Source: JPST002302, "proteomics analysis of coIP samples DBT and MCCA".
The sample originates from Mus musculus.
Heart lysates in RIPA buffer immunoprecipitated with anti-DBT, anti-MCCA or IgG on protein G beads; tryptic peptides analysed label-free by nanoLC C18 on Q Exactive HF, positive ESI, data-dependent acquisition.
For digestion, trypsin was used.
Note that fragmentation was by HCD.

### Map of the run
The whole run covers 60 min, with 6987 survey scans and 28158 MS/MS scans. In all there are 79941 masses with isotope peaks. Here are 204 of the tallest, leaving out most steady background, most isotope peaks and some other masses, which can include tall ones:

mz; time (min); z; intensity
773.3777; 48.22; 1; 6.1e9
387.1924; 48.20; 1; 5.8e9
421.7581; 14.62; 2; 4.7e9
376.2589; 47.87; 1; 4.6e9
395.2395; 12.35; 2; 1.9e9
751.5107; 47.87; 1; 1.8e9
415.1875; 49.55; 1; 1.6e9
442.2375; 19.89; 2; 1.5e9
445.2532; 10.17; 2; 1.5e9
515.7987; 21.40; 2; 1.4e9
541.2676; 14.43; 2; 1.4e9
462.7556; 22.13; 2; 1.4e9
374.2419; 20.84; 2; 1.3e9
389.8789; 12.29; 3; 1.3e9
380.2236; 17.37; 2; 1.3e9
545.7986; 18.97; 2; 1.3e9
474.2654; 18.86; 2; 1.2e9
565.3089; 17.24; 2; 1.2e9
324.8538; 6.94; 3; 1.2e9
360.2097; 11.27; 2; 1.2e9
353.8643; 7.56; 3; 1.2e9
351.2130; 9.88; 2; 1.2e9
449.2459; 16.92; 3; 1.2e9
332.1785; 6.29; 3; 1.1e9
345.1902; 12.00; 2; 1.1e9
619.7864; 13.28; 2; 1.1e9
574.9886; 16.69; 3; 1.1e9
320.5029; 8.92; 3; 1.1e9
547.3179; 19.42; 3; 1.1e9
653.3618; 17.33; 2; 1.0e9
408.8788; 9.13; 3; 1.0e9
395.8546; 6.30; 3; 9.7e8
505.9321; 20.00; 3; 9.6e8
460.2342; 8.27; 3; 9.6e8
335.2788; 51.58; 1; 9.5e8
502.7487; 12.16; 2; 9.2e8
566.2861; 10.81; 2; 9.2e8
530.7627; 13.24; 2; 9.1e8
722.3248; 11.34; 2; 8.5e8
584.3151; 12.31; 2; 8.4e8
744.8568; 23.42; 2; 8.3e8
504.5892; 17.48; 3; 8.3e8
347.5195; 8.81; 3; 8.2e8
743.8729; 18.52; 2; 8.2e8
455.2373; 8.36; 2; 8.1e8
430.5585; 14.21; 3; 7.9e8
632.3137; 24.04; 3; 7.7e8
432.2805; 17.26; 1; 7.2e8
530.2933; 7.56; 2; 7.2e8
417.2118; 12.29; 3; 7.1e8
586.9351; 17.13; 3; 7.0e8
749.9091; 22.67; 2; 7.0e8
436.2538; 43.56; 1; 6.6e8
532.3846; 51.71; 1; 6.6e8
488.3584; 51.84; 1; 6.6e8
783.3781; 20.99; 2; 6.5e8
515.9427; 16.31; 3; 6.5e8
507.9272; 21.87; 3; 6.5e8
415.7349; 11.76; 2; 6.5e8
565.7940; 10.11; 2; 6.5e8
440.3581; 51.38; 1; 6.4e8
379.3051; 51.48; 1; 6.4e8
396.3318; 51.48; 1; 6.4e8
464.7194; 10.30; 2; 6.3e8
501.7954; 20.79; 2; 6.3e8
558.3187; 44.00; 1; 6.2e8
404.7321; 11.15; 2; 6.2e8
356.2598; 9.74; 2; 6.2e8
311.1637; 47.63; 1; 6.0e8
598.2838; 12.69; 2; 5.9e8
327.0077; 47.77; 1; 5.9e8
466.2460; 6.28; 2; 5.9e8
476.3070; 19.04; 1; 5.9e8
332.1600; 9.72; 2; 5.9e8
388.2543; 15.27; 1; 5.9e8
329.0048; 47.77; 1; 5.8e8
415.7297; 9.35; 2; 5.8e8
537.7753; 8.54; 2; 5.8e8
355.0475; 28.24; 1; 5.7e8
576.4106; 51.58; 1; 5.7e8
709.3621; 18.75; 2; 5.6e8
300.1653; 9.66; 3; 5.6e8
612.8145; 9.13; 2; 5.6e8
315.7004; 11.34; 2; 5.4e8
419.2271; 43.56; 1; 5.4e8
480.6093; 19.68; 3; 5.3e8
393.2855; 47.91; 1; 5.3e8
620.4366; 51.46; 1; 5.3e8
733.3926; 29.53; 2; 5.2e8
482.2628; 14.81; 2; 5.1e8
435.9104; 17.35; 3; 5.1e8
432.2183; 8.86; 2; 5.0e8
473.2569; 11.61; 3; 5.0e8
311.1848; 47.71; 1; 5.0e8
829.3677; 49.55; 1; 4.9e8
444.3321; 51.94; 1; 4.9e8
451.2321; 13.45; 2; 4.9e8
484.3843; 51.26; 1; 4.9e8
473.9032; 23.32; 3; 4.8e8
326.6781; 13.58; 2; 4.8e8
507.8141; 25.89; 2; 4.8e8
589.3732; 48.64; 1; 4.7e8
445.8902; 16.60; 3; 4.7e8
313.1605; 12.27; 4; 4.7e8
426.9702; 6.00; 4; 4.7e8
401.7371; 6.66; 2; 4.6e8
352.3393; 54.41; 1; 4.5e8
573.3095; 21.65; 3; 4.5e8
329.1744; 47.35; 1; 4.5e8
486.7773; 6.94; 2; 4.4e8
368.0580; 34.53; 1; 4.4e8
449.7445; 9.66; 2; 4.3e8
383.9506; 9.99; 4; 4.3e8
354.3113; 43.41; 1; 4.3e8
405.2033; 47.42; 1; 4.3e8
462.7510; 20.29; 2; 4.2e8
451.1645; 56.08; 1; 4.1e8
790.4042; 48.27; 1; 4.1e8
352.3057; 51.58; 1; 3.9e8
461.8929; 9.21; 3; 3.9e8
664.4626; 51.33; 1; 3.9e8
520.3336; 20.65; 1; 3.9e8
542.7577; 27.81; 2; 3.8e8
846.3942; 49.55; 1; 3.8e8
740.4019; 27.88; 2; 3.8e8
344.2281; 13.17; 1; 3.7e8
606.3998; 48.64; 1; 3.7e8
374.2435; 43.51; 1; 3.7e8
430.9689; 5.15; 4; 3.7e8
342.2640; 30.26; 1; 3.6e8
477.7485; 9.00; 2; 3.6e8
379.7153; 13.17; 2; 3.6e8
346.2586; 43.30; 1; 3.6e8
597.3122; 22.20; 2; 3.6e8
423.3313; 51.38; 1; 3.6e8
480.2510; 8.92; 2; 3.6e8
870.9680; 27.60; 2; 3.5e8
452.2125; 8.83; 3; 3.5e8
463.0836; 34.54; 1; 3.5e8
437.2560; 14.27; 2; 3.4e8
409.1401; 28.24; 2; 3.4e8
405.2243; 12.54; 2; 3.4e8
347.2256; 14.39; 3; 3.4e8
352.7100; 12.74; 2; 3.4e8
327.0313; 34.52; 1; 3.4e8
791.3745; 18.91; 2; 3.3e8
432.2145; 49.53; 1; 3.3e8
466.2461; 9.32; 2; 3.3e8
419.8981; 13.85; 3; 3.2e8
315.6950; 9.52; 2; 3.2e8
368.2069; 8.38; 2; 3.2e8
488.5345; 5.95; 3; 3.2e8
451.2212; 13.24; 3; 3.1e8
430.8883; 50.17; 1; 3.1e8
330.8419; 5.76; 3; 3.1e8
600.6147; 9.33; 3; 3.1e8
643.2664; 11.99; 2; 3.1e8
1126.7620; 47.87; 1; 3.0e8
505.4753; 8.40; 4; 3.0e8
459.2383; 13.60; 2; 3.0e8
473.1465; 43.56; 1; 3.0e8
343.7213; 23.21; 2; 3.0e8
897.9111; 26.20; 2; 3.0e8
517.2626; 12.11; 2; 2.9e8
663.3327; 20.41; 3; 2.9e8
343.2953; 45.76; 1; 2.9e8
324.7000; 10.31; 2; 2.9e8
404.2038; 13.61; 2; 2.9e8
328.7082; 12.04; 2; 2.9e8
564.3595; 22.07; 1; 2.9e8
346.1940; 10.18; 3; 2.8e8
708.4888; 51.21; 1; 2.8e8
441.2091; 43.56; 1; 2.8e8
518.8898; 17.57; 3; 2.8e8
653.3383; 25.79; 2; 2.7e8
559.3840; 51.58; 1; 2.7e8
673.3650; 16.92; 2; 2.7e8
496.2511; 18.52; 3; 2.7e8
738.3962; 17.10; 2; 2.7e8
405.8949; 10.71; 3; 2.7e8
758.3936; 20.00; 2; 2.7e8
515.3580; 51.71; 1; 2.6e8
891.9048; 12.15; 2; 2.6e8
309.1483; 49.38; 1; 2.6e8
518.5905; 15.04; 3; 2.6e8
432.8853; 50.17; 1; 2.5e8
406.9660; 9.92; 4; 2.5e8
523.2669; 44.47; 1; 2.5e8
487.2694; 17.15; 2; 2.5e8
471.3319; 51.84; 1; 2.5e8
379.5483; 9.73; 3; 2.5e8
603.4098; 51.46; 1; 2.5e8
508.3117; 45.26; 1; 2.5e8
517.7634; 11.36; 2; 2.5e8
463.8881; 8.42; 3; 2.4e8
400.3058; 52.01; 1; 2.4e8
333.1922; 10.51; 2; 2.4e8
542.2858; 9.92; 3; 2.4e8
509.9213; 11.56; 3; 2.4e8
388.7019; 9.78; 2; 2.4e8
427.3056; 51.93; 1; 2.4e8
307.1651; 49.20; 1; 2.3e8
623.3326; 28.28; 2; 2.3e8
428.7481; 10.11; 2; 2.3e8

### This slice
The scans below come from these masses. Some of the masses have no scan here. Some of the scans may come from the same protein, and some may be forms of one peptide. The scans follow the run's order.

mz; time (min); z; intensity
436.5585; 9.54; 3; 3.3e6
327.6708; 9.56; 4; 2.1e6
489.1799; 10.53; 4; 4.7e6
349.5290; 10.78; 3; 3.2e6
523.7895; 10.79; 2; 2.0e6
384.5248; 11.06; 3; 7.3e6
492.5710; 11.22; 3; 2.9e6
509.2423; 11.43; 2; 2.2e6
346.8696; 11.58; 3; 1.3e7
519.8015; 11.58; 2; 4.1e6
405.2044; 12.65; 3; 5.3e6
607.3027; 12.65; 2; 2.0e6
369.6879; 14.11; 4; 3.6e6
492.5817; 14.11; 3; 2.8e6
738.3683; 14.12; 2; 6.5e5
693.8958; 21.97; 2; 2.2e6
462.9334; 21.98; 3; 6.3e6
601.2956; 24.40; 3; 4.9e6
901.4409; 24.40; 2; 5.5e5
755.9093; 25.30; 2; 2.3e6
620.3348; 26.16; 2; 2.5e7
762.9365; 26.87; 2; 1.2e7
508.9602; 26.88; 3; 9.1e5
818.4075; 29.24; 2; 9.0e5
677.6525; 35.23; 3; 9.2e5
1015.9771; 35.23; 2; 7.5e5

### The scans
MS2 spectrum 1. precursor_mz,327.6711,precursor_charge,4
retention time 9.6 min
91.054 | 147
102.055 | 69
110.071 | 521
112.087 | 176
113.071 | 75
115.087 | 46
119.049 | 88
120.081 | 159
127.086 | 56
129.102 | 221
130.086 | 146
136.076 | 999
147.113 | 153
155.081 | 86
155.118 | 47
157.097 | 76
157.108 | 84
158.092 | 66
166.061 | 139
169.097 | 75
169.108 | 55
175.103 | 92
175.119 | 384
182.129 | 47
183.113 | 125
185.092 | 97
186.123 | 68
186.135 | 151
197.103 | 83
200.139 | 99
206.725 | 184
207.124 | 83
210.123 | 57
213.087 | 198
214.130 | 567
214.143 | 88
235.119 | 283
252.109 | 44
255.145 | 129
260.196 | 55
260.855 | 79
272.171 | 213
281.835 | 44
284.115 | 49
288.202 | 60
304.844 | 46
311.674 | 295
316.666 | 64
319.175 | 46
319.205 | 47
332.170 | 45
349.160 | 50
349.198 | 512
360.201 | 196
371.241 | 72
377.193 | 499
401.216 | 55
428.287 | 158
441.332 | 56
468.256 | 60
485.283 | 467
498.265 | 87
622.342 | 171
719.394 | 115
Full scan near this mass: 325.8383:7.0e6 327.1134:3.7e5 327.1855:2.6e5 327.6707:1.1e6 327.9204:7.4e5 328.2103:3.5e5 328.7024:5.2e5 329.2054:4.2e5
Hits:
  RGYPDPHNVPR (99%)
Ions assigned:
91.054 | 147 ?
102.055 | 69 ?
110.071 | 521 immonium H
112.087 | 176 immonium R-NH3
113.071 | 75 ?
115.087 | 46 ?
119.049 | 88 ?
120.081 | 159 ?
127.086 | 56 ?
129.102 | 221 ?
130.086 | 146 ?
136.076 | 999 immonium Y
147.113 | 153 ?
155.081 | 86 ?
155.118 | 47 ?
157.097 | 76 ?
157.108 | 84 y1-H2O
158.092 | 66 y1-NH3
166.061 | 139 ?
169.097 | 75 ?
169.108 | 55 ?
175.103 | 92 ?
175.119 | 384 y1
182.129 | 47 ?
183.113 | 125 ?
185.092 | 97 int. PD-CO
186.123 | 68 y3^2+
186.135 | 151 a2
197.103 | 83 b2-NH3
200.139 | 99 ?
206.725 | 184 ?
207.124 | 83 int. PH-CO
210.123 | 57 ?
213.087 | 198 int. PD
214.130 | 567 b2
214.143 | 88 ?
235.119 | 283 int. PH
252.109 | 44 int. HN
255.145 | 129 y2-NH3
260.196 | 55 ?
260.855 | 79 ?
272.171 | 213 y2
281.835 | 44 ?
284.115 | 49 ?
288.202 | 60 ?
304.844 | 46 ?
311.674 | 295 y5^2+
316.666 | 64 ?
319.175 | 46 ?
319.205 | 47 ?
332.170 | 45 ?
349.160 | 50 int. PHN
349.198 | 512 a3
360.201 | 196 y6^2+
371.241 | 72 y3
377.193 | 499 b3
401.216 | 55 ?
428.287 | 158 ?
441.332 | 56 ?
468.256 | 60 y4-NH3
485.283 | 467 y4
498.265 | 87 ?
622.342 | 171 y5
719.394 | 115 y6

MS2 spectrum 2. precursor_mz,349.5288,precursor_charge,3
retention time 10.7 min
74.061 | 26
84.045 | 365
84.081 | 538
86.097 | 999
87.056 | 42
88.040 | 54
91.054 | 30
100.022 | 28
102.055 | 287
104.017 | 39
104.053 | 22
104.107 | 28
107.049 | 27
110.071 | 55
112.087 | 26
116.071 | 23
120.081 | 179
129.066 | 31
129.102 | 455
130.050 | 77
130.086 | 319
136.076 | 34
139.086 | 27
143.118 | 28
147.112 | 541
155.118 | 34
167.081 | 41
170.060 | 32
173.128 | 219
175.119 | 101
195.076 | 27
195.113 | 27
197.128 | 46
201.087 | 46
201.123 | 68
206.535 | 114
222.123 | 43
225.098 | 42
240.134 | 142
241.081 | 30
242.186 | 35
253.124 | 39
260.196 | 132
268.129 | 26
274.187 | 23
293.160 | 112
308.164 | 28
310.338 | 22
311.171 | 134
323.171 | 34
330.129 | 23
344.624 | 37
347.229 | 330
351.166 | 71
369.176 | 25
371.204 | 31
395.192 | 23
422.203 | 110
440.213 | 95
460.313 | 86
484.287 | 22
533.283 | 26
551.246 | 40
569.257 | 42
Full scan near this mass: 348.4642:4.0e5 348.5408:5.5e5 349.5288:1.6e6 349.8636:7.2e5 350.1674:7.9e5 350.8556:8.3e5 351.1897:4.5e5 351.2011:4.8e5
Hits:
  EKAEELSLK (99%)
Ions assigned:
74.061 | 26 y1^2+
84.045 | 365 immonium E-H2O
84.081 | 538 immonium K-NH3
86.097 | 999 immonium L/I
87.056 | 42 ?
88.040 | 54 ?
91.054 | 30 ?
100.022 | 28 ?
102.055 | 287 a1
104.017 | 39 ?
104.053 | 22 ?
104.107 | 28 ?
107.049 | 27 ?
110.071 | 55 ?
112.087 | 26 ?
116.071 | 23 ?
120.081 | 179 ?
129.066 | 31 ?
129.102 | 455 y1-H2O
130.050 | 77 ?
130.086 | 319 y1-NH3
136.076 | 34 ?
139.086 | 27 ?
143.118 | 28 ?
147.112 | 541 y1
155.118 | 34 ?
167.081 | 41 ?
170.060 | 32 ?
173.128 | 219 int. LS-CO
175.119 | 101 ?
195.076 | 27 ?
195.113 | 27 ?
197.128 | 46 ?
201.087 | 46 int. AE
201.123 | 68 int. LS
206.535 | 114 ?
222.123 | 43 ?
225.098 | 42 ?
240.134 | 142 b2-H2O
241.081 | 30 ?
242.186 | 35 y2-H2O
253.124 | 39 ?
260.196 | 132 y2
268.129 | 26 ?
274.187 | 23 ?
293.160 | 112 ?
308.164 | 28 ?
310.338 | 22 ?
311.171 | 134 b3-H2O
323.171 | 34 ?
330.129 | 23 int. AEE
344.624 | 37 ?
347.229 | 330 y3
351.166 | 71 ?
369.176 | 25 ?
371.204 | 31 ?
395.192 | 23 ?
422.203 | 110 ?
440.213 | 95 b4-H2O
460.313 | 86 y4
484.287 | 22 ?
533.283 | 26 ?
551.246 | 40 ?
569.257 | 42 b5-H2O

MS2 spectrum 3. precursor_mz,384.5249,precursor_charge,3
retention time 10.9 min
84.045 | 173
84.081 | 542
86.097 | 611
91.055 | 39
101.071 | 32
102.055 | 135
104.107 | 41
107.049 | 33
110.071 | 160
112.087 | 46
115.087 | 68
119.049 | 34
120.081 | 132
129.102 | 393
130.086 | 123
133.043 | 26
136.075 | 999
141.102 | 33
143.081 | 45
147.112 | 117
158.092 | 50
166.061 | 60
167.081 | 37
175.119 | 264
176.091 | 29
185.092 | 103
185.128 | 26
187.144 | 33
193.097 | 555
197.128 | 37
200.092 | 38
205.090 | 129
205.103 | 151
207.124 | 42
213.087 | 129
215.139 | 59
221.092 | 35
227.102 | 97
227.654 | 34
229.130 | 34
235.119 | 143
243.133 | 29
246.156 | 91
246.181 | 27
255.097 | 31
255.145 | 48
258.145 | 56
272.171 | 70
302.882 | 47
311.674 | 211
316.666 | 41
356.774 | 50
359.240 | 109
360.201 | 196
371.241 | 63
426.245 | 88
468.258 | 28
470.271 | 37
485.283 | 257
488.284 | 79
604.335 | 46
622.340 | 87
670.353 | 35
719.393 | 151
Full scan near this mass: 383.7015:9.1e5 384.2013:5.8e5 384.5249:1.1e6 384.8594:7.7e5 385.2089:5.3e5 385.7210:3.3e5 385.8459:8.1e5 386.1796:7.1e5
Relative to scan 1, this peptide measures about 156.10 Da lighter. The peaks in common include scan 1's y1, y2, y3, y4, y5, y5^2+, y6 and y6^2+. Shifted by that mass: scan 1's b3 to 221.09 (b2 here).
Hits:
  GYPDPHNVPR (99%)
Ions assigned:
84.045 | 173 ?
84.081 | 542 ?
86.097 | 611 ?
91.055 | 39 ?
101.071 | 32 ?
102.055 | 135 ?
104.107 | 41 ?
107.049 | 33 ?
110.071 | 160 immonium H
112.087 | 46 immonium R-NH3
115.087 | 68 ?
119.049 | 34 ?
120.081 | 132 ?
129.102 | 393 ?
130.086 | 123 ?
133.043 | 26 ?
136.075 | 999 immonium Y
141.102 | 33 ?
143.081 | 45 ?
147.112 | 117 ?
158.092 | 50 y1-NH3
166.061 | 60 ?
167.081 | 37 ?
175.119 | 264 y1
176.091 | 29 ?
185.092 | 103 int. PD-CO
185.128 | 26 ?
187.144 | 33 ?
193.097 | 555 a2
197.128 | 37 int. VP
200.092 | 38 ?
205.090 | 129 ?
205.103 | 151 ?
207.124 | 42 int. PH-CO
213.087 | 129 int. PD
215.139 | 59 ?
221.092 | 35 b2
227.102 | 97 ?
227.654 | 34 ?
229.130 | 34 ?
235.119 | 143 int. PH
243.133 | 29 ?
246.156 | 91 ?
246.181 | 27 ?
255.097 | 31 ?
255.145 | 48 y2-NH3
258.145 | 56 ?
272.171 | 70 y2
302.882 | 47 ?
311.674 | 211 y5^2+
316.666 | 41 ?
356.774 | 50 ?
359.240 | 109 ?
360.201 | 196 y6^2+
371.241 | 63 y3
426.245 | 88 ?
468.258 | 28 y4-NH3
470.271 | 37 ?
485.283 | 257 y4
488.284 | 79 ?
604.335 | 46 ?
622.340 | 87 y5
670.353 | 35 ?
719.393 | 151 y6

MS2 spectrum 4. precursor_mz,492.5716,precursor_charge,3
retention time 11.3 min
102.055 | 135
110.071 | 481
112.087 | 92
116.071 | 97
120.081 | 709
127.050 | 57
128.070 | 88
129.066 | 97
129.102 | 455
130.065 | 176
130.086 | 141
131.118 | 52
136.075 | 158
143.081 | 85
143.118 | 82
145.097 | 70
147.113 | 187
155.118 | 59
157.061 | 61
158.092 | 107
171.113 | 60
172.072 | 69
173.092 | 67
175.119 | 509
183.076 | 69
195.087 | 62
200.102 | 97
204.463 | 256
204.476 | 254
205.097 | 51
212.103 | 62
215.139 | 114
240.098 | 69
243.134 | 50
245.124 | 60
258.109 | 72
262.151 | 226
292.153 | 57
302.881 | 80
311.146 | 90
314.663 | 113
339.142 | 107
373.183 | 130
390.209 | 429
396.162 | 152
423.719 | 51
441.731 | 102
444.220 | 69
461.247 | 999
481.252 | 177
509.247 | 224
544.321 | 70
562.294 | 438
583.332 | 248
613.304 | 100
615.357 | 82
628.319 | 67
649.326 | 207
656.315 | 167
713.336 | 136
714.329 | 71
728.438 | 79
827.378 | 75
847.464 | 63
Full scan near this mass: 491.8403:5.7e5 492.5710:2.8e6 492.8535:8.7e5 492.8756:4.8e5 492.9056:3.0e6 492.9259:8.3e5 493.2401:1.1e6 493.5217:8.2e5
Hits:
  GGSHGLFGNSTAQSR (99%)
Ions assigned:
102.055 | 135 ?
110.071 | 481 immonium H
112.087 | 92 immonium R-NH3
116.071 | 97 ?
120.081 | 709 immonium F
127.050 | 57 ?
128.070 | 88 ?
129.066 | 97 ?
129.102 | 455 ?
130.065 | 176 ?
130.086 | 141 ?
131.118 | 52 ?
136.075 | 158 ?
143.081 | 85 ?
143.118 | 82 int. GL-CO
145.097 | 70 int. TA-CO
147.113 | 187 ?
155.118 | 59 ?
157.061 | 61 ?
158.092 | 107 y1-NH3
171.113 | 60 int. GL
172.072 | 69 int. GN
173.092 | 67 int. TA
175.119 | 509 y1
183.076 | 69 ?
195.087 | 62 int. HG
200.102 | 97 int. AQ
204.463 | 256 ?
204.476 | 254 ?
205.097 | 51 int. FG
212.103 | 62 ?
215.139 | 114 ?
240.098 | 69 ?
243.134 | 50 ?
245.124 | 60 y2-NH3
258.109 | 72 ?
262.151 | 226 y2
292.153 | 57 ?
302.881 | 80 ?
311.146 | 90 a4
314.663 | 113 ?
339.142 | 107 b4
373.183 | 130 y3-NH3
390.209 | 429 y3
396.162 | 152 b5
423.719 | 51 ?
441.731 | 102 ?
444.220 | 69 y4-NH3
461.247 | 999 y4
481.252 | 177 a6
509.247 | 224 b6
544.321 | 70 ?
562.294 | 438 y5
583.332 | 248 ?
613.304 | 100 ?
615.357 | 82 ?
628.319 | 67 a7
649.326 | 207 y6
656.315 | 167 b7
713.336 | 136 b8
714.329 | 71 ?
728.438 | 79 ?
827.378 | 75 b9
847.464 | 63 ?

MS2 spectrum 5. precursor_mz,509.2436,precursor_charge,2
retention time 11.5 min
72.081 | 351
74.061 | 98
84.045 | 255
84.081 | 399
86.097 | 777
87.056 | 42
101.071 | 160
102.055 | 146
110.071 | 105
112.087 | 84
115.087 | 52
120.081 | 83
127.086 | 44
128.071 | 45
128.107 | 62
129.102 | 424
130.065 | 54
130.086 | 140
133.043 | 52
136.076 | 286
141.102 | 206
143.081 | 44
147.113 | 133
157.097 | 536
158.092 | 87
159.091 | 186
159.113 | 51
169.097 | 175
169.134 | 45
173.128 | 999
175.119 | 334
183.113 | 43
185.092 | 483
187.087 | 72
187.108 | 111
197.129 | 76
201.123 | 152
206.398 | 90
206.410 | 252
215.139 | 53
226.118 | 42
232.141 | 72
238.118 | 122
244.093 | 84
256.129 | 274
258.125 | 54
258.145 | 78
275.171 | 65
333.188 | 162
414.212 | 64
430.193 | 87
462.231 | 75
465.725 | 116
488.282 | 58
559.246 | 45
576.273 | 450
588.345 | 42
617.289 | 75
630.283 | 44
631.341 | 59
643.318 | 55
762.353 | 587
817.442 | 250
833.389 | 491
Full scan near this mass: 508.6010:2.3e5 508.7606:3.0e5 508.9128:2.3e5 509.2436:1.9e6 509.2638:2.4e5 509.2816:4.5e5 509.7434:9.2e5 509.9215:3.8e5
Hits:
  SPAWNETGR (99%)
Ions assigned:
72.081 | 351 ?
74.061 | 98 immonium T
84.045 | 255 immonium E-H2O
84.081 | 399 ?
86.097 | 777 ?
87.056 | 42 immonium N
101.071 | 160 ?
102.055 | 146 immonium E
110.071 | 105 ?
112.087 | 84 immonium R-NH3
115.087 | 52 ?
120.081 | 83 ?
127.086 | 44 ?
128.071 | 45 ?
128.107 | 62 ?
129.102 | 424 ?
130.065 | 54 ?
130.086 | 140 ?
133.043 | 52 ?
136.076 | 286 ?
141.102 | 206 ?
143.081 | 44 ?
147.113 | 133 ?
157.097 | 536 a2
158.092 | 87 y1-NH3
159.091 | 186 immonium W
159.113 | 51 ?
169.097 | 175 ?
169.134 | 45 ?
173.128 | 999 ?
175.119 | 334 y1
183.113 | 43 ?
185.092 | 483 b2
187.087 | 72 ?
187.108 | 111 ?
197.129 | 76 ?
201.123 | 152 ?
206.398 | 90 ?
206.410 | 252 ?
215.139 | 53 ?
226.118 | 42 ?
232.141 | 72 y2
238.118 | 122 b3-H2O
244.093 | 84 ?
256.129 | 274 b3
258.125 | 54 ?
258.145 | 78 ?
275.171 | 65 ?
333.188 | 162 y3
414.212 | 64 ?
430.193 | 87 ?
462.231 | 75 y4
465.725 | 116 y8^2+
488.282 | 58 ?
559.246 | 45 y5-NH3
576.273 | 450 y5
588.345 | 42 ?
617.289 | 75 ?
630.283 | 44 ?
631.341 | 59 ?
643.318 | 55 ?
762.353 | 587 y6
817.442 | 250 ?
833.389 | 491 y7

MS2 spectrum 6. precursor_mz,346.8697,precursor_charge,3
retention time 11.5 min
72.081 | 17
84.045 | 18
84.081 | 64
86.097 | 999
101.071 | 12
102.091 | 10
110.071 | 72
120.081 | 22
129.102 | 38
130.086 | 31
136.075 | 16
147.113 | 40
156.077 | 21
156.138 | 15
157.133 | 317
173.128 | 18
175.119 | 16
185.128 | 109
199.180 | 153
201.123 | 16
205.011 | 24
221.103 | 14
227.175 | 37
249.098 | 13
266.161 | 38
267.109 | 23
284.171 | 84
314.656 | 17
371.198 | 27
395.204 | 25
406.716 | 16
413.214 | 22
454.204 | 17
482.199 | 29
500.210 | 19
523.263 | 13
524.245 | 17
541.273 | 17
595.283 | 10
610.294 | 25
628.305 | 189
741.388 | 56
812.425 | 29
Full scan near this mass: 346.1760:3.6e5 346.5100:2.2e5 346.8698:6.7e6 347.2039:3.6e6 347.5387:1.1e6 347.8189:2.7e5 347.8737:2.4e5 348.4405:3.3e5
Hits:
  LLALSQEHK (99%)
Ions assigned:
72.081 | 17 ?
84.045 | 18 immonium E-H2O
84.081 | 64 immonium K-NH3
86.097 | 999 immonium L/I
101.071 | 12 immonium Q
102.091 | 10 ?
110.071 | 72 immonium H
120.081 | 22 ?
129.102 | 38 y1-H2O
130.086 | 31 y1-NH3
136.075 | 16 ?
147.113 | 40 y1
156.077 | 21 ?
156.138 | 15 ?
157.133 | 317 int. LA-CO
173.128 | 18 int. LS-CO
175.119 | 16 ?
185.128 | 109 int. LA
199.180 | 153 a2
201.123 | 16 int. LS
205.011 | 24 ?
221.103 | 14 ?
227.175 | 37 b2
249.098 | 13 int. EH-H2O
266.161 | 38 y2-H2O
267.109 | 23 int. EH
284.171 | 84 y2
314.656 | 17 y5^2+
371.198 | 27 y6^2+
395.204 | 25 y3-H2O
406.716 | 16 y7^2+
413.214 | 22 y3
454.204 | 17 ?
482.199 | 29 int. SQEH
500.210 | 19 ?
523.263 | 13 y4-H2O
524.245 | 17 y4-NH3
541.273 | 17 y4
595.283 | 10 ?
610.294 | 25 y5-H2O
628.305 | 189 y5
741.388 | 56 y6
812.425 | 29 y7

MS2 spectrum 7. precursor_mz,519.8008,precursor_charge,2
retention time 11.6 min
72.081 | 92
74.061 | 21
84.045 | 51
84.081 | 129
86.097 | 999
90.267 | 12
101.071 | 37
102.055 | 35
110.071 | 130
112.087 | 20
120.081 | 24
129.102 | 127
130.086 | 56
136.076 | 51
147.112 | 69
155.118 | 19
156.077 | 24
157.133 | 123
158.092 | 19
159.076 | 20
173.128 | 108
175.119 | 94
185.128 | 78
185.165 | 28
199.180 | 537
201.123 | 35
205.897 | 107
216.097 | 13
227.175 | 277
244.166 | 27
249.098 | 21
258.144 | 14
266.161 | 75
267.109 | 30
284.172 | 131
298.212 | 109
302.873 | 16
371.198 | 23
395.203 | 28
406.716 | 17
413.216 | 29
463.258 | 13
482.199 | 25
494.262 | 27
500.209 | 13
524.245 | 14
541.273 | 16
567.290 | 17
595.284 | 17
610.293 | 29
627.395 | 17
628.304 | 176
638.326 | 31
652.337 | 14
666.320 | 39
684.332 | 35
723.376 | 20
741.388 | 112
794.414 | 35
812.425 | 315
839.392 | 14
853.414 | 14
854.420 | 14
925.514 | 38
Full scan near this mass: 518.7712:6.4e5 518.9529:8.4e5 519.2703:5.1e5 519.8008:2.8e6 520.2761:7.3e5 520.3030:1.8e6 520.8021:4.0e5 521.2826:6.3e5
The same neutral mass as scan 6, at another charge and at about the same time. Shared peaks include scan 6's y2, y3, y4, y5, y6, y6^2+, y7 and y7^2+.
Hits:
  LLALSQEHK (99%)
Ions assigned:
72.081 | 92 ?
74.061 | 21 ?
84.045 | 51 immonium E-H2O
84.081 | 129 immonium K-NH3
86.097 | 999 immonium L/I
90.267 | 12 ?
101.071 | 37 immonium Q
102.055 | 35 immonium E
110.071 | 130 immonium H
112.087 | 20 ?
120.081 | 24 ?
129.102 | 127 y1-H2O
130.086 | 56 y1-NH3
136.076 | 51 ?
147.112 | 69 y1
155.118 | 19 ?
156.077 | 24 ?
157.133 | 123 int. LA-CO
158.092 | 19 ?
159.076 | 20 ?
173.128 | 108 int. LS-CO
175.119 | 94 ?
185.128 | 78 int. LA
185.165 | 28 ?
199.180 | 537 a2
201.123 | 35 int. LS
205.897 | 107 ?
216.097 | 13 int. SQ
227.175 | 277 b2
244.166 | 27 ?
249.098 | 21 int. EH-H2O
258.144 | 14 ?
266.161 | 75 y2-H2O
267.109 | 30 int. EH
284.172 | 131 y2
298.212 | 109 b3
302.873 | 16 ?
371.198 | 23 y6^2+
395.203 | 28 y3-H2O
406.716 | 17 y7^2+
413.216 | 29 y3
463.258 | 13 y8^2+
482.199 | 25 int. SQEH
494.262 | 27 ?
500.209 | 13 ?
524.245 | 14 y4-NH3
541.273 | 16 y4
567.290 | 17 ?
595.284 | 17 ?
610.293 | 29 y5-H2O
627.395 | 17 ?
628.304 | 176 y5
638.326 | 31 ?
652.337 | 14 ?
666.320 | 39 ?
684.332 | 35 ?
723.376 | 20 y6-H2O
741.388 | 112 y6
794.414 | 35 y7-H2O
812.425 | 315 y7
839.392 | 14 ?
853.414 | 14 ?
854.420 | 14 ?
925.514 | 38 y8

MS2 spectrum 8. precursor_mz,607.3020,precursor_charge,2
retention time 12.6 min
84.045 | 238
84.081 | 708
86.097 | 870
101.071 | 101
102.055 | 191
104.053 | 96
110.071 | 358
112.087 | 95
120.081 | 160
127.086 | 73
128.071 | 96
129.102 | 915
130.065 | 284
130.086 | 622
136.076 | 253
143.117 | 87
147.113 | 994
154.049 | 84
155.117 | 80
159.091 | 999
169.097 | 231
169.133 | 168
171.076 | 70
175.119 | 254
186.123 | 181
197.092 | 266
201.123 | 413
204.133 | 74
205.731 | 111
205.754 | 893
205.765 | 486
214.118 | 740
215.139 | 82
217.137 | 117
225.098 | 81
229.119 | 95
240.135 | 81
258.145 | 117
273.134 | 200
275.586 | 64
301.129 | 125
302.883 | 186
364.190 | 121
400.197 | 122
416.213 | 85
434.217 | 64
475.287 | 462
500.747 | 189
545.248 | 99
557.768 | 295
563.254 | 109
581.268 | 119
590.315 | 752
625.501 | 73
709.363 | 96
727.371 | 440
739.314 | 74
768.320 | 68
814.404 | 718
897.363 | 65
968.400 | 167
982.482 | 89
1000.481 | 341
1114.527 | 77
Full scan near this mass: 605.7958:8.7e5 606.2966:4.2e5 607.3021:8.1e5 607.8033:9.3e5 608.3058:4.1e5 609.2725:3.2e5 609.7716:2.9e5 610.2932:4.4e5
Hits:
  VNWSHN(+0.98)GTGIK (99%)
Ions assigned:
84.045 | 238 ?
84.081 | 708 immonium K-NH3
86.097 | 870 immonium L/I
101.071 | 101 ?
102.055 | 191 ?
104.053 | 96 ?
110.071 | 358 immonium H
112.087 | 95 ?
120.081 | 160 ?
127.086 | 73 ?
128.071 | 96 ?
129.102 | 915 y1-H2O
130.065 | 284 ?
130.086 | 622 y1-NH3
136.076 | 253 ?
143.117 | 87 ?
147.113 | 994 y1
154.049 | 84 ?
155.117 | 80 ?
159.091 | 999 immonium W
169.097 | 231 ?
169.133 | 168 ?
171.076 | 70 ?
175.119 | 254 ?
186.123 | 181 a2
197.092 | 266 b2-NH3
201.123 | 413 ?
204.133 | 74 ?
205.731 | 111 ?
205.754 | 893 ?
205.765 | 486 ?
214.118 | 740 b2
215.139 | 82 ?
217.137 | 117 ?
225.098 | 81 int. SH
229.119 | 95 ?
240.135 | 81 ?
258.145 | 117 ?
273.134 | 200 int. NW-CO
275.586 | 64 ?
301.129 | 125 int. NW
302.883 | 186 ?
364.190 | 121 y7^2+
400.197 | 122 b3
416.213 | 85 ?
434.217 | 64 ?
475.287 | 462 y5
500.747 | 189 y9^2+
545.248 | 99 ?
557.768 | 295 y10^2+
563.254 | 109 ?
581.268 | 119 ?
590.315 | 752 y6
625.501 | 73 ?
709.363 | 96 y7-H2O
727.371 | 440 y7
739.314 | 74 b6
768.320 | 68 ?
814.404 | 718 y8
897.363 | 65 ?
968.400 | 167 ?
982.482 | 89 y9-H2O
1000.481 | 341 y9
1114.527 | 77 y10

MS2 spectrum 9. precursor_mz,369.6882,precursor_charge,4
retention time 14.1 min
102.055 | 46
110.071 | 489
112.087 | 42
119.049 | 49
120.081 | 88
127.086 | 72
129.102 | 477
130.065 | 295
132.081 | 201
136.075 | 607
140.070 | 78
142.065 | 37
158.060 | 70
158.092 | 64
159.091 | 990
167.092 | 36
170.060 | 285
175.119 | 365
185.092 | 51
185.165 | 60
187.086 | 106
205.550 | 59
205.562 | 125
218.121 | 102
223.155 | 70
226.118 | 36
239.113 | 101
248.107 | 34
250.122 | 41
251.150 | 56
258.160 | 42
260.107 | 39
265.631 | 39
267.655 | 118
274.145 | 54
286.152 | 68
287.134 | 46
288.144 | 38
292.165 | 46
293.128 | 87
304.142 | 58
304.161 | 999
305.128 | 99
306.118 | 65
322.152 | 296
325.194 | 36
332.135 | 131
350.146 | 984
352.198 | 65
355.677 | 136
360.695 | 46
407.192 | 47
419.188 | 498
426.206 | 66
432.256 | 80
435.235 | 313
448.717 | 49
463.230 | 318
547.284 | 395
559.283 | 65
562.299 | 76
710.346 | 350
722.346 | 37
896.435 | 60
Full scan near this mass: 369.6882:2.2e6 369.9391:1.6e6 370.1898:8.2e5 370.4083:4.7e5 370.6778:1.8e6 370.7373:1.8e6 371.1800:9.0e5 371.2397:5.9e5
Hits:
  ETHIVWYKDER (99%)
Ions assigned:
102.055 | 46 a1
110.071 | 489 immonium H
112.087 | 42 immonium R-NH3
119.049 | 49 ?
120.081 | 88 ?
127.086 | 72 ?
129.102 | 477 ?
130.065 | 295 ?
132.081 | 201 ?
136.075 | 607 immonium Y
140.070 | 78 ?
142.065 | 37 ?
158.060 | 70 ?
158.092 | 64 y1-NH3
159.091 | 990 immonium W
167.092 | 36 ?
170.060 | 285 ?
175.119 | 365 y1
185.092 | 51 ?
185.165 | 60 ?
187.086 | 106 ?
205.550 | 59 ?
205.562 | 125 ?
218.121 | 102 ?
223.155 | 70 int. HI-CO
226.118 | 36 ?
239.113 | 101 int. TH
248.107 | 34 ?
250.122 | 41 ?
251.150 | 56 int. HI
258.160 | 42 ?
260.107 | 39 ?
265.631 | 39 y4-NH3^2+
267.655 | 118 ?
274.145 | 54 y4^2+
286.152 | 68 y2-H2O
287.134 | 46 y2-NH3
288.144 | 38 ?
292.165 | 46 int. YK
293.128 | 87 ?
304.142 | 58 ?
304.161 | 999 y2
305.128 | 99 ?
306.118 | 65 ?
322.152 | 296 ?
325.194 | 36 ?
332.135 | 131 ?
350.146 | 984 b3-H2O
352.198 | 65 int. THI
355.677 | 136 y5^2+
360.695 | 46 ?
407.192 | 47 int. YKD
419.188 | 498 y3
426.206 | 66 ?
432.256 | 80 ?
435.235 | 313 ?
448.717 | 49 y6^2+
463.230 | 318 b4-H2O
547.284 | 395 y4
559.283 | 65 ?
562.299 | 76 b5-H2O
710.346 | 350 y5
722.346 | 37 ?
896.435 | 60 ?

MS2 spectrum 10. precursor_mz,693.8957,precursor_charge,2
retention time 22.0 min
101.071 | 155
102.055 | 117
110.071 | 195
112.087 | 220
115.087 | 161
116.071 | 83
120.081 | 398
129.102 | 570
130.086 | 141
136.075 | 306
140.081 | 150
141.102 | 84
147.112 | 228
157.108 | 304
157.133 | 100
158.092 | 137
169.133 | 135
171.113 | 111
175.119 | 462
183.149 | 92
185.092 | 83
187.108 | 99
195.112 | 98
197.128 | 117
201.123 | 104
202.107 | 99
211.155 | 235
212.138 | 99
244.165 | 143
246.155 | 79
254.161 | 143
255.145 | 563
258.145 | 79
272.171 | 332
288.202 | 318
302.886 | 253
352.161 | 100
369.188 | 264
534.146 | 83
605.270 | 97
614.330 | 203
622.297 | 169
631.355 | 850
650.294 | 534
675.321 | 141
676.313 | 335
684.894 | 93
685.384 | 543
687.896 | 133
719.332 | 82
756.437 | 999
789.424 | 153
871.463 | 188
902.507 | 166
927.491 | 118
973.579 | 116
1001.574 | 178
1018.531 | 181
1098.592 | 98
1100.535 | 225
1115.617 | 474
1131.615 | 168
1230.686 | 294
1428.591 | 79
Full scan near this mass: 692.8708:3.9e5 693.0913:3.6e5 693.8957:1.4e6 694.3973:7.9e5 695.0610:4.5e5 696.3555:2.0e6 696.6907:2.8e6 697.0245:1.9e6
Hits:
  RVLFDTGLVNPR (99%)
Ions assigned:
101.071 | 155 ?
102.055 | 117 ?
110.071 | 195 ?
112.087 | 220 immonium R-NH3
115.087 | 161 ?
116.071 | 83 ?
120.081 | 398 immonium F
129.102 | 570 ?
130.086 | 141 ?
136.075 | 306 ?
140.081 | 150 ?
141.102 | 84 ?
147.112 | 228 ?
157.108 | 304 y1-H2O
157.133 | 100 ?
158.092 | 137 y1-NH3
169.133 | 135 ?
171.113 | 111 int. GL
175.119 | 462 y1
183.149 | 92 ?
185.092 | 83 ?
187.108 | 99 ?
195.112 | 98 ?
197.128 | 117 ?
201.123 | 104 ?
202.107 | 99 ?
211.155 | 235 ?
212.138 | 99 ?
244.165 | 143 ?
246.155 | 79 ?
254.161 | 143 y2-H2O
255.145 | 563 y2-NH3
258.145 | 79 ?
272.171 | 332 y2
288.202 | 318 ?
302.886 | 253 ?
352.161 | 100 ?
369.188 | 264 y3-NH3
534.146 | 83 ?
605.270 | 97 ?
614.330 | 203 b5-NH3
622.297 | 169 ?
631.355 | 850 b5
650.294 | 534 ?
675.321 | 141 ?
676.313 | 335 ?
684.894 | 93 prec-H2O^2+
685.384 | 543 prec-NH3^2+
687.896 | 133 ?
719.332 | 82 ?
756.437 | 999 y7
789.424 | 153 b7
871.463 | 188 y8
902.507 | 166 b8
927.491 | 118 ?
973.579 | 116 a9
1001.574 | 178 b9
1018.531 | 181 y9
1098.592 | 98 b10-NH3
1100.535 | 225 ?
1115.617 | 474 b10
1131.615 | 168 y10
1230.686 | 294 y11
1428.591 | 79 ?

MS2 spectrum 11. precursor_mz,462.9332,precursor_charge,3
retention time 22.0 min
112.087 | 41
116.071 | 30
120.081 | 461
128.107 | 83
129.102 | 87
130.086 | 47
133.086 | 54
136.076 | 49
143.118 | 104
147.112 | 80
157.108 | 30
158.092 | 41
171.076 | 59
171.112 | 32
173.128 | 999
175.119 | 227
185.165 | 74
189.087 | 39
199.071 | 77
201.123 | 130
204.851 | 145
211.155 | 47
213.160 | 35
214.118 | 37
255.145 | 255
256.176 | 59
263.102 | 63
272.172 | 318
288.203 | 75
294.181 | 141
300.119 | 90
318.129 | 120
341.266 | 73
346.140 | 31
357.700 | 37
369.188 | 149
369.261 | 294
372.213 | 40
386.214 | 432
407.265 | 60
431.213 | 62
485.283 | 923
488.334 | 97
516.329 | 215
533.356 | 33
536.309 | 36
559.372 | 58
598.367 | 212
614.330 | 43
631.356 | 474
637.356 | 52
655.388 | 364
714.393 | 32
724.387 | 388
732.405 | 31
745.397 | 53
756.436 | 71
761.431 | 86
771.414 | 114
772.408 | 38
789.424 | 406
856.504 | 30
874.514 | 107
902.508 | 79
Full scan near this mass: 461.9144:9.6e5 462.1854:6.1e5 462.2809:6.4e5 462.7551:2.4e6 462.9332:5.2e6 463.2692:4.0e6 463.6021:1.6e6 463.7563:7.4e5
Same neutral mass as scan 10, at another charge and at about the same time. Shared peaks include scan 10's b5, b7, b8, y1, y2 and y7.
Hits:
  RVLFDTGLVNPR (99%)
Ions assigned:
112.087 | 41 immonium R-NH3
116.071 | 30 ?
120.081 | 461 b2-NH3^2+
128.107 | 83 ?
129.102 | 87 ?
130.086 | 47 ?
133.086 | 54 ?
136.076 | 49 ?
143.118 | 104 int. GL-CO
147.112 | 80 ?
157.108 | 30 y1-H2O
158.092 | 41 y1-NH3
171.076 | 59 ?
171.112 | 32 int. GL
173.128 | 999 ?
175.119 | 227 y1
185.165 | 74 int. VL-CO
189.087 | 39 ?
199.071 | 77 ?
201.123 | 130 ?
204.851 | 145 ?
211.155 | 47 ?
213.160 | 35 int. VL
214.118 | 37 int. VN
255.145 | 255 y2-NH3
256.176 | 59 b2
263.102 | 63 int. FD
272.172 | 318 y2
288.203 | 75 ?
294.181 | 141 ?
300.119 | 90 ?
318.129 | 120 ?
341.266 | 73 a3
346.140 | 31 ?
357.700 | 37 b6-H2O^2+
369.188 | 149 y3-NH3
369.261 | 294 b3
372.213 | 40 ?
386.214 | 432 y3
407.265 | 60 ?
431.213 | 62 ?
485.283 | 923 y4
488.334 | 97 a4
516.329 | 215 b4
533.356 | 33 ?
536.309 | 36 ?
559.372 | 58 ?
598.367 | 212 y5
614.330 | 43 b5-NH3
631.356 | 474 b5
637.356 | 52 ?
655.388 | 364 y6
714.393 | 32 b6-H2O
724.387 | 388 ?
732.405 | 31 b6
745.397 | 53 ?
756.436 | 71 y7
761.431 | 86 a7
771.414 | 114 b7-H2O
772.408 | 38 ?
789.424 | 406 b7
856.504 | 30 ?
874.514 | 107 a8
902.508 | 79 b8
Likely co-fragmented peptide: SLSTELFK (2+, m/z 462.76): y1 147.11, b2 201.12, y2 294.18, y3 407.27, y4 536.31, y5 637.36, y6 724.39

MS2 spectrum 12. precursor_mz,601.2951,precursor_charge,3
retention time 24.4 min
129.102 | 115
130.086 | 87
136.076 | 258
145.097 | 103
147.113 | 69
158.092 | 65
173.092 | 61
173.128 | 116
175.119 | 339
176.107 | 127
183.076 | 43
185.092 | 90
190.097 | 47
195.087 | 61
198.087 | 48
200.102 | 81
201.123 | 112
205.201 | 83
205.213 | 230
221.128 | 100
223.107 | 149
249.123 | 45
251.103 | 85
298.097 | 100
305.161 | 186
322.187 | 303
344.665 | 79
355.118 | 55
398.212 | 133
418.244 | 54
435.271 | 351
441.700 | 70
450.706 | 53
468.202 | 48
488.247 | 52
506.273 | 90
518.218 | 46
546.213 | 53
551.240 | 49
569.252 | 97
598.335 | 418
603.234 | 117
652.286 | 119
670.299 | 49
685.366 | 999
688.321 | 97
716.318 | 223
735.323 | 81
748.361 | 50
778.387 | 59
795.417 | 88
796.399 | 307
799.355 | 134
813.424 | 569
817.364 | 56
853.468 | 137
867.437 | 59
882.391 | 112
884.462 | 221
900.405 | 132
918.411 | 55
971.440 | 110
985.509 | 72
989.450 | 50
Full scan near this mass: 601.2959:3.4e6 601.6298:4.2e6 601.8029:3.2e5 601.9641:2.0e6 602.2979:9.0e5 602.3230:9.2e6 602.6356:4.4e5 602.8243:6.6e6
Hits:
  FTC(+57.02)HGLTTAQSYIFR (99%)
Ions assigned:
129.102 | 115 ?
130.086 | 87 ?
136.076 | 258 immonium Y
145.097 | 103 int. TA-CO
147.113 | 69 ?
158.092 | 65 y1-NH3
173.092 | 61 int. TA
173.128 | 116 ?
175.119 | 339 y1
176.107 | 127 ?
183.076 | 43 ?
185.092 | 90 ?
190.097 | 47 ?
195.087 | 61 int. HG
198.087 | 48 ?
200.102 | 81 int. AQ
201.123 | 112 ?
205.201 | 83 ?
205.213 | 230 ?
221.128 | 100 a2
223.107 | 149 int. SY-CO
249.123 | 45 b2
251.103 | 85 int. SY
298.097 | 100 int. C(+57.02)H
305.161 | 186 y2-NH3
322.187 | 303 y2
344.665 | 79 ?
355.118 | 55 int. C(+57.02)HG
398.212 | 133 y6-H2O^2+
418.244 | 54 y3-NH3
435.271 | 351 y3
441.700 | 70 ?
450.706 | 53 b8-H2O^2+
468.202 | 48 int. C(+57.02)HGL
488.247 | 52 ?
506.273 | 90 ?
518.218 | 46 a4
546.213 | 53 b4
551.240 | 49 ?
569.252 | 97 ?
598.335 | 418 y4
603.234 | 117 b5
652.286 | 119 ?
670.299 | 49 ?
685.366 | 999 y5
688.321 | 97 a6
716.318 | 223 b6
735.323 | 81 ?
748.361 | 50 ?
778.387 | 59 ?
795.417 | 88 y6-H2O
796.399 | 307 y6-NH3
799.355 | 134 b7-H2O
813.424 | 569 y6
817.364 | 56 b7
853.468 | 137 ?
867.437 | 59 y7-NH3
882.391 | 112 ?
884.462 | 221 y7
900.405 | 132 b8-H2O
918.411 | 55 b8
971.440 | 110 b9-H2O
985.509 | 72 y8
989.450 | 50 b9

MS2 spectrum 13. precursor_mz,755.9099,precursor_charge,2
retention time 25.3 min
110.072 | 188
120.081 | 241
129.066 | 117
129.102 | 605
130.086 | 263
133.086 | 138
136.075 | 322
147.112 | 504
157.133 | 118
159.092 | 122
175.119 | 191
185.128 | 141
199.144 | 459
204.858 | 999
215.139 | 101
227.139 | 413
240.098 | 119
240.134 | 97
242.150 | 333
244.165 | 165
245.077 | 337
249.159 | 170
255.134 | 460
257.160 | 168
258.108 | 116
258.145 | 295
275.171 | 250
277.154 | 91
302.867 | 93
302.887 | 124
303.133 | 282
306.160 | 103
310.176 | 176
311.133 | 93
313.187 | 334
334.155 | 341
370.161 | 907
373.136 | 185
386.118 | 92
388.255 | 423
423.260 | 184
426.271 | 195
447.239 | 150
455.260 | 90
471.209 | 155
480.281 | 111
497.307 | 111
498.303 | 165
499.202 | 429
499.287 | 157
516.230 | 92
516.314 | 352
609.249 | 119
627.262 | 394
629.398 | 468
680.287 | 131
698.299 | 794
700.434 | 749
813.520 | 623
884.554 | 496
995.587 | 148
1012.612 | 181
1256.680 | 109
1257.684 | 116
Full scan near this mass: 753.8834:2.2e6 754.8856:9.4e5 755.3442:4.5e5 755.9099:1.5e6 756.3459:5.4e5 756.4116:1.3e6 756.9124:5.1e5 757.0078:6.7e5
Hits:
  (+26.02)-VEDEQLVGVQLQK (90%)
Ions assigned:
110.072 | 188 ?
120.081 | 241 ?
129.066 | 117 ?
129.102 | 605 y1-H2O
130.086 | 263 y1-NH3
133.086 | 138 ?
136.075 | 322 ?
147.112 | 504 y1
157.133 | 118 ?
159.092 | 122 ?
175.119 | 191 ?
185.128 | 141 ?
199.144 | 459 ?
204.858 | 999 ?
215.139 | 101 ?
227.139 | 413 a2
240.098 | 119 ?
240.134 | 97 ?
242.150 | 333 ?
244.165 | 165 ?
245.077 | 337 ?
249.159 | 170 ?
255.134 | 460 b2
257.160 | 168 y2-H2O
258.108 | 116 ?
258.145 | 295 y2-NH3
275.171 | 250 y2
277.154 | 91 ?
302.867 | 93 ?
302.887 | 124 ?
303.133 | 282 ?
306.160 | 103 ?
310.176 | 176 ?
311.133 | 93 ?
313.187 | 334 ?
334.155 | 341 ?
370.161 | 907 b3
373.136 | 185 int. DEQ
386.118 | 92 ?
388.255 | 423 y3
423.260 | 184 ?
426.271 | 195 ?
447.239 | 150 ?
455.260 | 90 ?
471.209 | 155 a4
480.281 | 111 ?
497.307 | 111 ?
498.303 | 165 y4-H2O
499.202 | 429 b4
499.287 | 157 y4-NH3
516.230 | 92 ?
516.314 | 352 y4
609.249 | 119 b5-H2O
627.262 | 394 b5
629.398 | 468 ?
680.287 | 131 ?
698.299 | 794 ?
700.434 | 749 ?
813.520 | 623 ?
884.554 | 496 y8
995.587 | 148 y9-NH3
1012.612 | 181 y9
1256.680 | 109 y11
1257.684 | 116 y11 isotope

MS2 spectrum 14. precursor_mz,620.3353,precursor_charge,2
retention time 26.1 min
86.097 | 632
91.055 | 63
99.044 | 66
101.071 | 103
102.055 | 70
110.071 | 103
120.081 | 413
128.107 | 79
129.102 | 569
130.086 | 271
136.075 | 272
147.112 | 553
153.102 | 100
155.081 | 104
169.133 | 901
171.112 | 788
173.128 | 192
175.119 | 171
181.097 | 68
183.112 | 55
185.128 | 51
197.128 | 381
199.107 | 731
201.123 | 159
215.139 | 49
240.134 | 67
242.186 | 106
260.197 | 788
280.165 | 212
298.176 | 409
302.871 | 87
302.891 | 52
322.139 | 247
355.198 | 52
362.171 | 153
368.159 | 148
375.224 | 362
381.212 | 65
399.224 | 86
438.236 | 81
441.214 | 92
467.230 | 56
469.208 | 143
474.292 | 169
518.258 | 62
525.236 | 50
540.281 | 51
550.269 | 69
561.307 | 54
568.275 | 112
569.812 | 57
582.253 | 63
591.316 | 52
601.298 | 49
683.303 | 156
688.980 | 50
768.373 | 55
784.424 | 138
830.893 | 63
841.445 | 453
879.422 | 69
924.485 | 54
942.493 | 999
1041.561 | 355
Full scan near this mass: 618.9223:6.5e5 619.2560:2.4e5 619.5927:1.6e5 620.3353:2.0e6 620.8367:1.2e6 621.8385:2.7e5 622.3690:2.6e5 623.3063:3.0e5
Hits:
  TPVTGYFVDLK (99%)
Ions assigned:
86.097 | 632 immonium L/I
91.055 | 63 ?
99.044 | 66 ?
101.071 | 103 ?
102.055 | 70 ?
110.071 | 103 ?
120.081 | 413 immonium F
128.107 | 79 ?
129.102 | 569 y1-H2O
130.086 | 271 y1-NH3
136.075 | 272 immonium Y
147.112 | 553 y1
153.102 | 100 ?
155.081 | 104 ?
169.133 | 901 int. PV-CO
171.112 | 788 a2
173.128 | 192 int. VT-CO
175.119 | 171 ?
181.097 | 68 b2-H2O
183.112 | 55 int. VT-H2O
185.128 | 51 ?
197.128 | 381 int. PV
199.107 | 731 b2
201.123 | 159 int. VT
215.139 | 49 ?
240.134 | 67 ?
242.186 | 106 y2-H2O
260.197 | 788 y2
280.165 | 212 b3-H2O
298.176 | 409 b3
302.871 | 87 ?
302.891 | 52 ?
322.139 | 247 int. TGY
355.198 | 52 int. PVTG
362.171 | 153 int. FVD
368.159 | 148 int. GYF
375.224 | 362 y3
381.212 | 65 b4-H2O
399.224 | 86 b4
438.236 | 81 b5-H2O
441.214 | 92 ?
467.230 | 56 int. GYFV
469.208 | 143 int. TGYF
474.292 | 169 y4
518.258 | 62 int. PVTGY
525.236 | 50 int. YFVD
540.281 | 51 ?
550.269 | 69 ?
561.307 | 54 ?
568.275 | 112 ?
569.812 | 57 y10^2+
582.253 | 63 ?
591.316 | 52 ?
601.298 | 49 b6-H2O
683.303 | 156 ?
688.980 | 50 ?
768.373 | 55 ?
784.424 | 138 y6
830.893 | 63 ?
841.445 | 453 y7
879.422 | 69 ?
924.485 | 54 y8-H2O
942.493 | 999 y8
1041.561 | 355 y9

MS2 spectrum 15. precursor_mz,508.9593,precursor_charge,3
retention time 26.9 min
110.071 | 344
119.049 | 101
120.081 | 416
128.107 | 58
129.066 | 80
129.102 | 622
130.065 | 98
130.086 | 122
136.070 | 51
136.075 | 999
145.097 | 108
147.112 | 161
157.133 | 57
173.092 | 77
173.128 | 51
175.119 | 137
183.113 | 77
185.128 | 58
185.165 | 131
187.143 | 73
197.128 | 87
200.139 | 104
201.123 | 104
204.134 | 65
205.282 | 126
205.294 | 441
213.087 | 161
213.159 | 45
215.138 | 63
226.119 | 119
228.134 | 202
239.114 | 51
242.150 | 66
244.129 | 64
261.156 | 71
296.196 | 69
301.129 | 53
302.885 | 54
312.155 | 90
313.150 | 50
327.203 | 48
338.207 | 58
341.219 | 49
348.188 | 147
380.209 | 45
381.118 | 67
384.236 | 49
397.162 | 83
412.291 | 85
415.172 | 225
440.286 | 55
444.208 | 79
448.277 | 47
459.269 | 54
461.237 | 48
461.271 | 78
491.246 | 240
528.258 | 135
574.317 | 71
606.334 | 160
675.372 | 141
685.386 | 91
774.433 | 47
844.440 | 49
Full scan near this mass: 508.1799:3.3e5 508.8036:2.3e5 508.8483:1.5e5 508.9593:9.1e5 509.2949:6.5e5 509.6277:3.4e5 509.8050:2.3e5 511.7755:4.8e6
Hits:
  VLGGLPDVVTIQEGK (90%)
Ions assigned:
110.071 | 344 ?
119.049 | 101 ?
120.081 | 416 ?
128.107 | 58 ?
129.066 | 80 ?
129.102 | 622 y1-H2O
130.065 | 98 ?
130.086 | 122 y1-NH3
136.070 | 51 ?
136.075 | 999 ?
145.097 | 108 ?
147.112 | 161 y1
157.133 | 57 ?
173.092 | 77 ?
173.128 | 51 ?
175.119 | 137 ?
183.113 | 77 ?
185.128 | 58 ?
185.165 | 131 a2
187.143 | 73 ?
197.128 | 87 ?
200.139 | 104 ?
201.123 | 104 ?
204.134 | 65 y2
205.282 | 126 ?
205.294 | 441 ?
213.087 | 161 ?
213.159 | 45 b2
215.138 | 63 ?
226.119 | 119 ?
228.134 | 202 ?
239.114 | 51 ?
242.150 | 66 ?
244.129 | 64 ?
261.156 | 71 ?
296.196 | 69 ?
301.129 | 53 ?
302.885 | 54 ?
312.155 | 90 ?
313.150 | 50 ?
327.203 | 48 b4
338.207 | 58 ?
341.219 | 49 ?
348.188 | 147 ?
380.209 | 45 ?
381.118 | 67 ?
384.236 | 49 ?
397.162 | 83 ?
412.291 | 85 a5
415.172 | 225 ?
440.286 | 55 b5
444.208 | 79 y4-NH3
448.277 | 47 ?
459.269 | 54 ?
461.237 | 48 y4
461.271 | 78 ?
491.246 | 240 ?
528.258 | 135 ?
574.317 | 71 y5
606.334 | 160 ?
675.372 | 141 y6
685.386 | 91 ?
774.433 | 47 y7
844.440 | 49 ?

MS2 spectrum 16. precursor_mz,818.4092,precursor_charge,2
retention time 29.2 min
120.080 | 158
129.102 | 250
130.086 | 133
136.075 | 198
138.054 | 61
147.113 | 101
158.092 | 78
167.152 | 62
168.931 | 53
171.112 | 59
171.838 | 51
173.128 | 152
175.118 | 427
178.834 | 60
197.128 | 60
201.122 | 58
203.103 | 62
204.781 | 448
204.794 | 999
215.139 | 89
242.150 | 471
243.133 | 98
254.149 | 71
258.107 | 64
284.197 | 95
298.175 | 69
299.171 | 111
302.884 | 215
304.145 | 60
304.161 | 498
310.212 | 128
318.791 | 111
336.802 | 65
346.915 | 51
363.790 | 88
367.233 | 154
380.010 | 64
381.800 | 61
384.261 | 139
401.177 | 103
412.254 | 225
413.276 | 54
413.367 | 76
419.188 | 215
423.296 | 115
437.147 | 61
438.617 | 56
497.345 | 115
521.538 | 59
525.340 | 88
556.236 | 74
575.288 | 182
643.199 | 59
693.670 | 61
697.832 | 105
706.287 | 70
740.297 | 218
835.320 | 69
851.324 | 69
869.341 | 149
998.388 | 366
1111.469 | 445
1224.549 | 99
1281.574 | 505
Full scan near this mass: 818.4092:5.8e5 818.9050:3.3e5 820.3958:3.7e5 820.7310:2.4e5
Hits:
  AGLLGILEELRDQR + an iron(III) ion in place of three protons (+52.911 Da) (site open) (90%)
Ions assigned:
120.080 | 158 ?
129.102 | 250 ?
130.086 | 133 ?
136.075 | 198 ?
138.054 | 61 ?
147.113 | 101 ?
158.092 | 78 y1-NH3
167.152 | 62 ?
168.931 | 53 ?
171.112 | 59 ?
171.838 | 51 ?
173.128 | 152 ?
175.118 | 427 y1
178.834 | 60 ?
197.128 | 60 ?
201.122 | 58 ?
203.103 | 62 ?
204.781 | 448 ?
204.794 | 999 ?
215.139 | 89 ?
242.150 | 471 b3
243.133 | 98 ?
254.149 | 71 ?
258.107 | 64 ?
284.197 | 95 int. GLL
298.175 | 69 ?
299.171 | 111 ?
302.884 | 215 ?
304.145 | 60 ?
304.161 | 498 ?
310.212 | 128 ?
318.791 | 111 ?
336.802 | 65 ?
346.915 | 51 ?
363.790 | 88 ?
367.233 | 154 ?
380.010 | 64 ?
381.800 | 61 ?
384.261 | 139 a5
401.177 | 103 ?
412.254 | 225 b5
413.276 | 54 ?
413.367 | 76 ?
419.188 | 215 ?
423.296 | 115 ?
437.147 | 61 ?
438.617 | 56 ?
497.345 | 115 a6
521.538 | 59 ?
525.340 | 88 b6
556.236 | 74 y8^2+
575.288 | 182 ?
643.199 | 59 ?
693.670 | 61 ?
697.832 | 105 y11^2+
706.287 | 70 ?
740.297 | 218 y5
835.320 | 69 ?
851.324 | 69 y6-H2O
869.341 | 149 y6
998.388 | 366 y7
1111.469 | 445 y8
1224.549 | 99 y9
1281.574 | 505 y10

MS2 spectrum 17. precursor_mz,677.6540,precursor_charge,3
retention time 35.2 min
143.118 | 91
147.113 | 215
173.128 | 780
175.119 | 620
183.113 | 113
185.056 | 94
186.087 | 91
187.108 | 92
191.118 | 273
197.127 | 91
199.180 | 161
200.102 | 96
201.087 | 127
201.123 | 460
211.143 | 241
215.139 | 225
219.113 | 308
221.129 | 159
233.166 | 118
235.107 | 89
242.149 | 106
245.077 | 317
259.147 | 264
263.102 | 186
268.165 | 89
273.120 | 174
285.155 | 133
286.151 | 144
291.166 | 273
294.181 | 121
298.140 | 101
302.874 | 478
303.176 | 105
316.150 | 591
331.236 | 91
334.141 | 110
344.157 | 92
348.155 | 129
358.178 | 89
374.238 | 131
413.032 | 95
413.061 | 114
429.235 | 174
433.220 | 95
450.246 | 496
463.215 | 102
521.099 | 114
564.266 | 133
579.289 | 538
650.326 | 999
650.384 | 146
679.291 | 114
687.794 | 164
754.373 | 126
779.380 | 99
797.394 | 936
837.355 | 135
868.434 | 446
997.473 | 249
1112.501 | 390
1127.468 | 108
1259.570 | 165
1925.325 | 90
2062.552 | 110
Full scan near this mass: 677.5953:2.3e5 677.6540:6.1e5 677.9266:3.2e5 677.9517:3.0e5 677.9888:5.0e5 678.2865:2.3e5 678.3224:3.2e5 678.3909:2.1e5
Hits:
  TVDLSGQAFDEAFAEFQR (99%)
Ions assigned:
143.118 | 91 ?
147.113 | 215 ?
173.128 | 780 a2
175.119 | 620 y1
183.113 | 113 b2-H2O
185.056 | 94 ?
186.087 | 91 int. GQ
187.108 | 92 ?
191.118 | 273 int. AF-CO
197.127 | 91 ?
199.180 | 161 ?
200.102 | 96 int. QA
201.087 | 127 int. EA
201.123 | 460 b2
211.143 | 241 ?
215.139 | 225 ?
219.113 | 308 int. AF
221.129 | 159 ?
233.166 | 118 ?
235.107 | 89 int. FD-CO
242.149 | 106 ?
245.077 | 317 int. DE
259.147 | 264 ?
263.102 | 186 int. FD
268.165 | 89 ?
273.120 | 174 int. SGQ
285.155 | 133 ?
286.151 | 144 y2-NH3
291.166 | 273 ?
294.181 | 121 ?
298.140 | 101 b3-H2O
302.874 | 478 ?
303.176 | 105 y2
316.150 | 591 b3
331.236 | 91 ?
334.141 | 110 int. AFD
344.157 | 92 int. SGQA
348.155 | 129 int. EAF
358.178 | 89 ?
374.238 | 131 ?
413.032 | 95 ?
413.061 | 114 ?
429.235 | 174 b4
433.220 | 95 y3-NH3
450.246 | 496 y3
463.215 | 102 ?
521.099 | 114 ?
564.266 | 133 ?
579.289 | 538 y4
650.326 | 999 y5
650.384 | 146 ?
679.291 | 114 ?
687.794 | 164 ?
754.373 | 126 b8-H2O
779.380 | 99 y6-H2O
797.394 | 936 y6
837.355 | 135 ?
868.434 | 446 y7
997.473 | 249 y8
1112.501 | 390 y9
1127.468 | 108 ?
1259.570 | 165 y10
1925.325 | 90 ?
2062.552 | 110 ?

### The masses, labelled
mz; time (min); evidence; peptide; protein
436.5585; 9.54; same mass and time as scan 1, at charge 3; RGYPDPHNVPR; Nid1
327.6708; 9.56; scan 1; RGYPDPHNVPR; Nid1
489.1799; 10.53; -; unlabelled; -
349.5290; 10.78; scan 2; EKAEELSLK; Myom1
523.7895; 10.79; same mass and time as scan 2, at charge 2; EKAEELSLK; Myom1
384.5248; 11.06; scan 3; GYPDPHNVPR; Nid1
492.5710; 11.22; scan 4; GGSHGLFGNSTAQSR; Tnrc6b
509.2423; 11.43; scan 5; SPAWNETGR; Tnrc6b
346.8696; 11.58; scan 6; LLALSQEHK; Myom1
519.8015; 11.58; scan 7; LLALSQEHK; Myom1
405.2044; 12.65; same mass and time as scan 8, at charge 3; VNWSHN(+0.98)GTGIK; Myom1
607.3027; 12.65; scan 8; VNWSHN(+0.98)GTGIK; Myom1
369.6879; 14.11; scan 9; ETHIVWYKDER; Myom1
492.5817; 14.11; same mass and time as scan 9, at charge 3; ETHIVWYKDER; Myom1
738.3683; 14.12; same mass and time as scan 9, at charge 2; ETHIVWYKDER; Myom1
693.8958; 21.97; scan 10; RVLFDTGLVNPR; Nid1
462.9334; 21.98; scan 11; RVLFDTGLVNPR; Nid1
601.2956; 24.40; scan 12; FTC(+57.02)HGLTTAQSYIFR; Myom1
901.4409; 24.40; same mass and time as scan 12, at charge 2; FTC(+57.02)HGLTTAQSYIFR; Myom1
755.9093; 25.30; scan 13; (+26.02)-VEDEQLVGVQLQK; Myh7b
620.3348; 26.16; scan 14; TPVTGYFVDLK; Myom1
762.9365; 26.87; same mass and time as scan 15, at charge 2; VLGGLPDVVTIQEGK; Myom1
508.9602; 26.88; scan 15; VLGGLPDVVTIQEGK; Myom1
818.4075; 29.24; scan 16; AGLLGILEELRDQR + an iron(III) ion in place of three protons (+52.911 Da) (site open); Myh7b
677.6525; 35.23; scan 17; TVDLSGQAFDEAFAEFQR; Myom1
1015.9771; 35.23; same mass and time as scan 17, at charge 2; TVDLSGQAFDEAFAEFQR; Myom1

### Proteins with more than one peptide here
- Scans 1, 3, 10 and 11: 3 peptides of Nidogen-1 (Nid1, P10493). These scans cover residues 318-328 and 1054-1065 of its 1245 residues.
- Scans 2, 6, 7, 8, 9, 12, 14, 15 and 17: 8 peptides of Myomesin-1 (Myom1, Q62234). These scans cover residues 228-236, 776-790, 1050-1060, 1214-1222, 1368-1378, 1472-1482, 1525-1542 and 1556-1570 of its 1667 residues.
- Scans 4 and 5: 2 peptides of Trinucleotide repeat-containing gene 6B protein (Tnrc6b, Q8BKI2). These scans cover residues 840-848 and 1168-1182 of its 1810 residues.
- Scans 13 and 16: 2 peptides of Myosin-7B (Myh7b, A2AQP0). These scans cover residues 774-787 and 1101-1113 of its 1941 residues.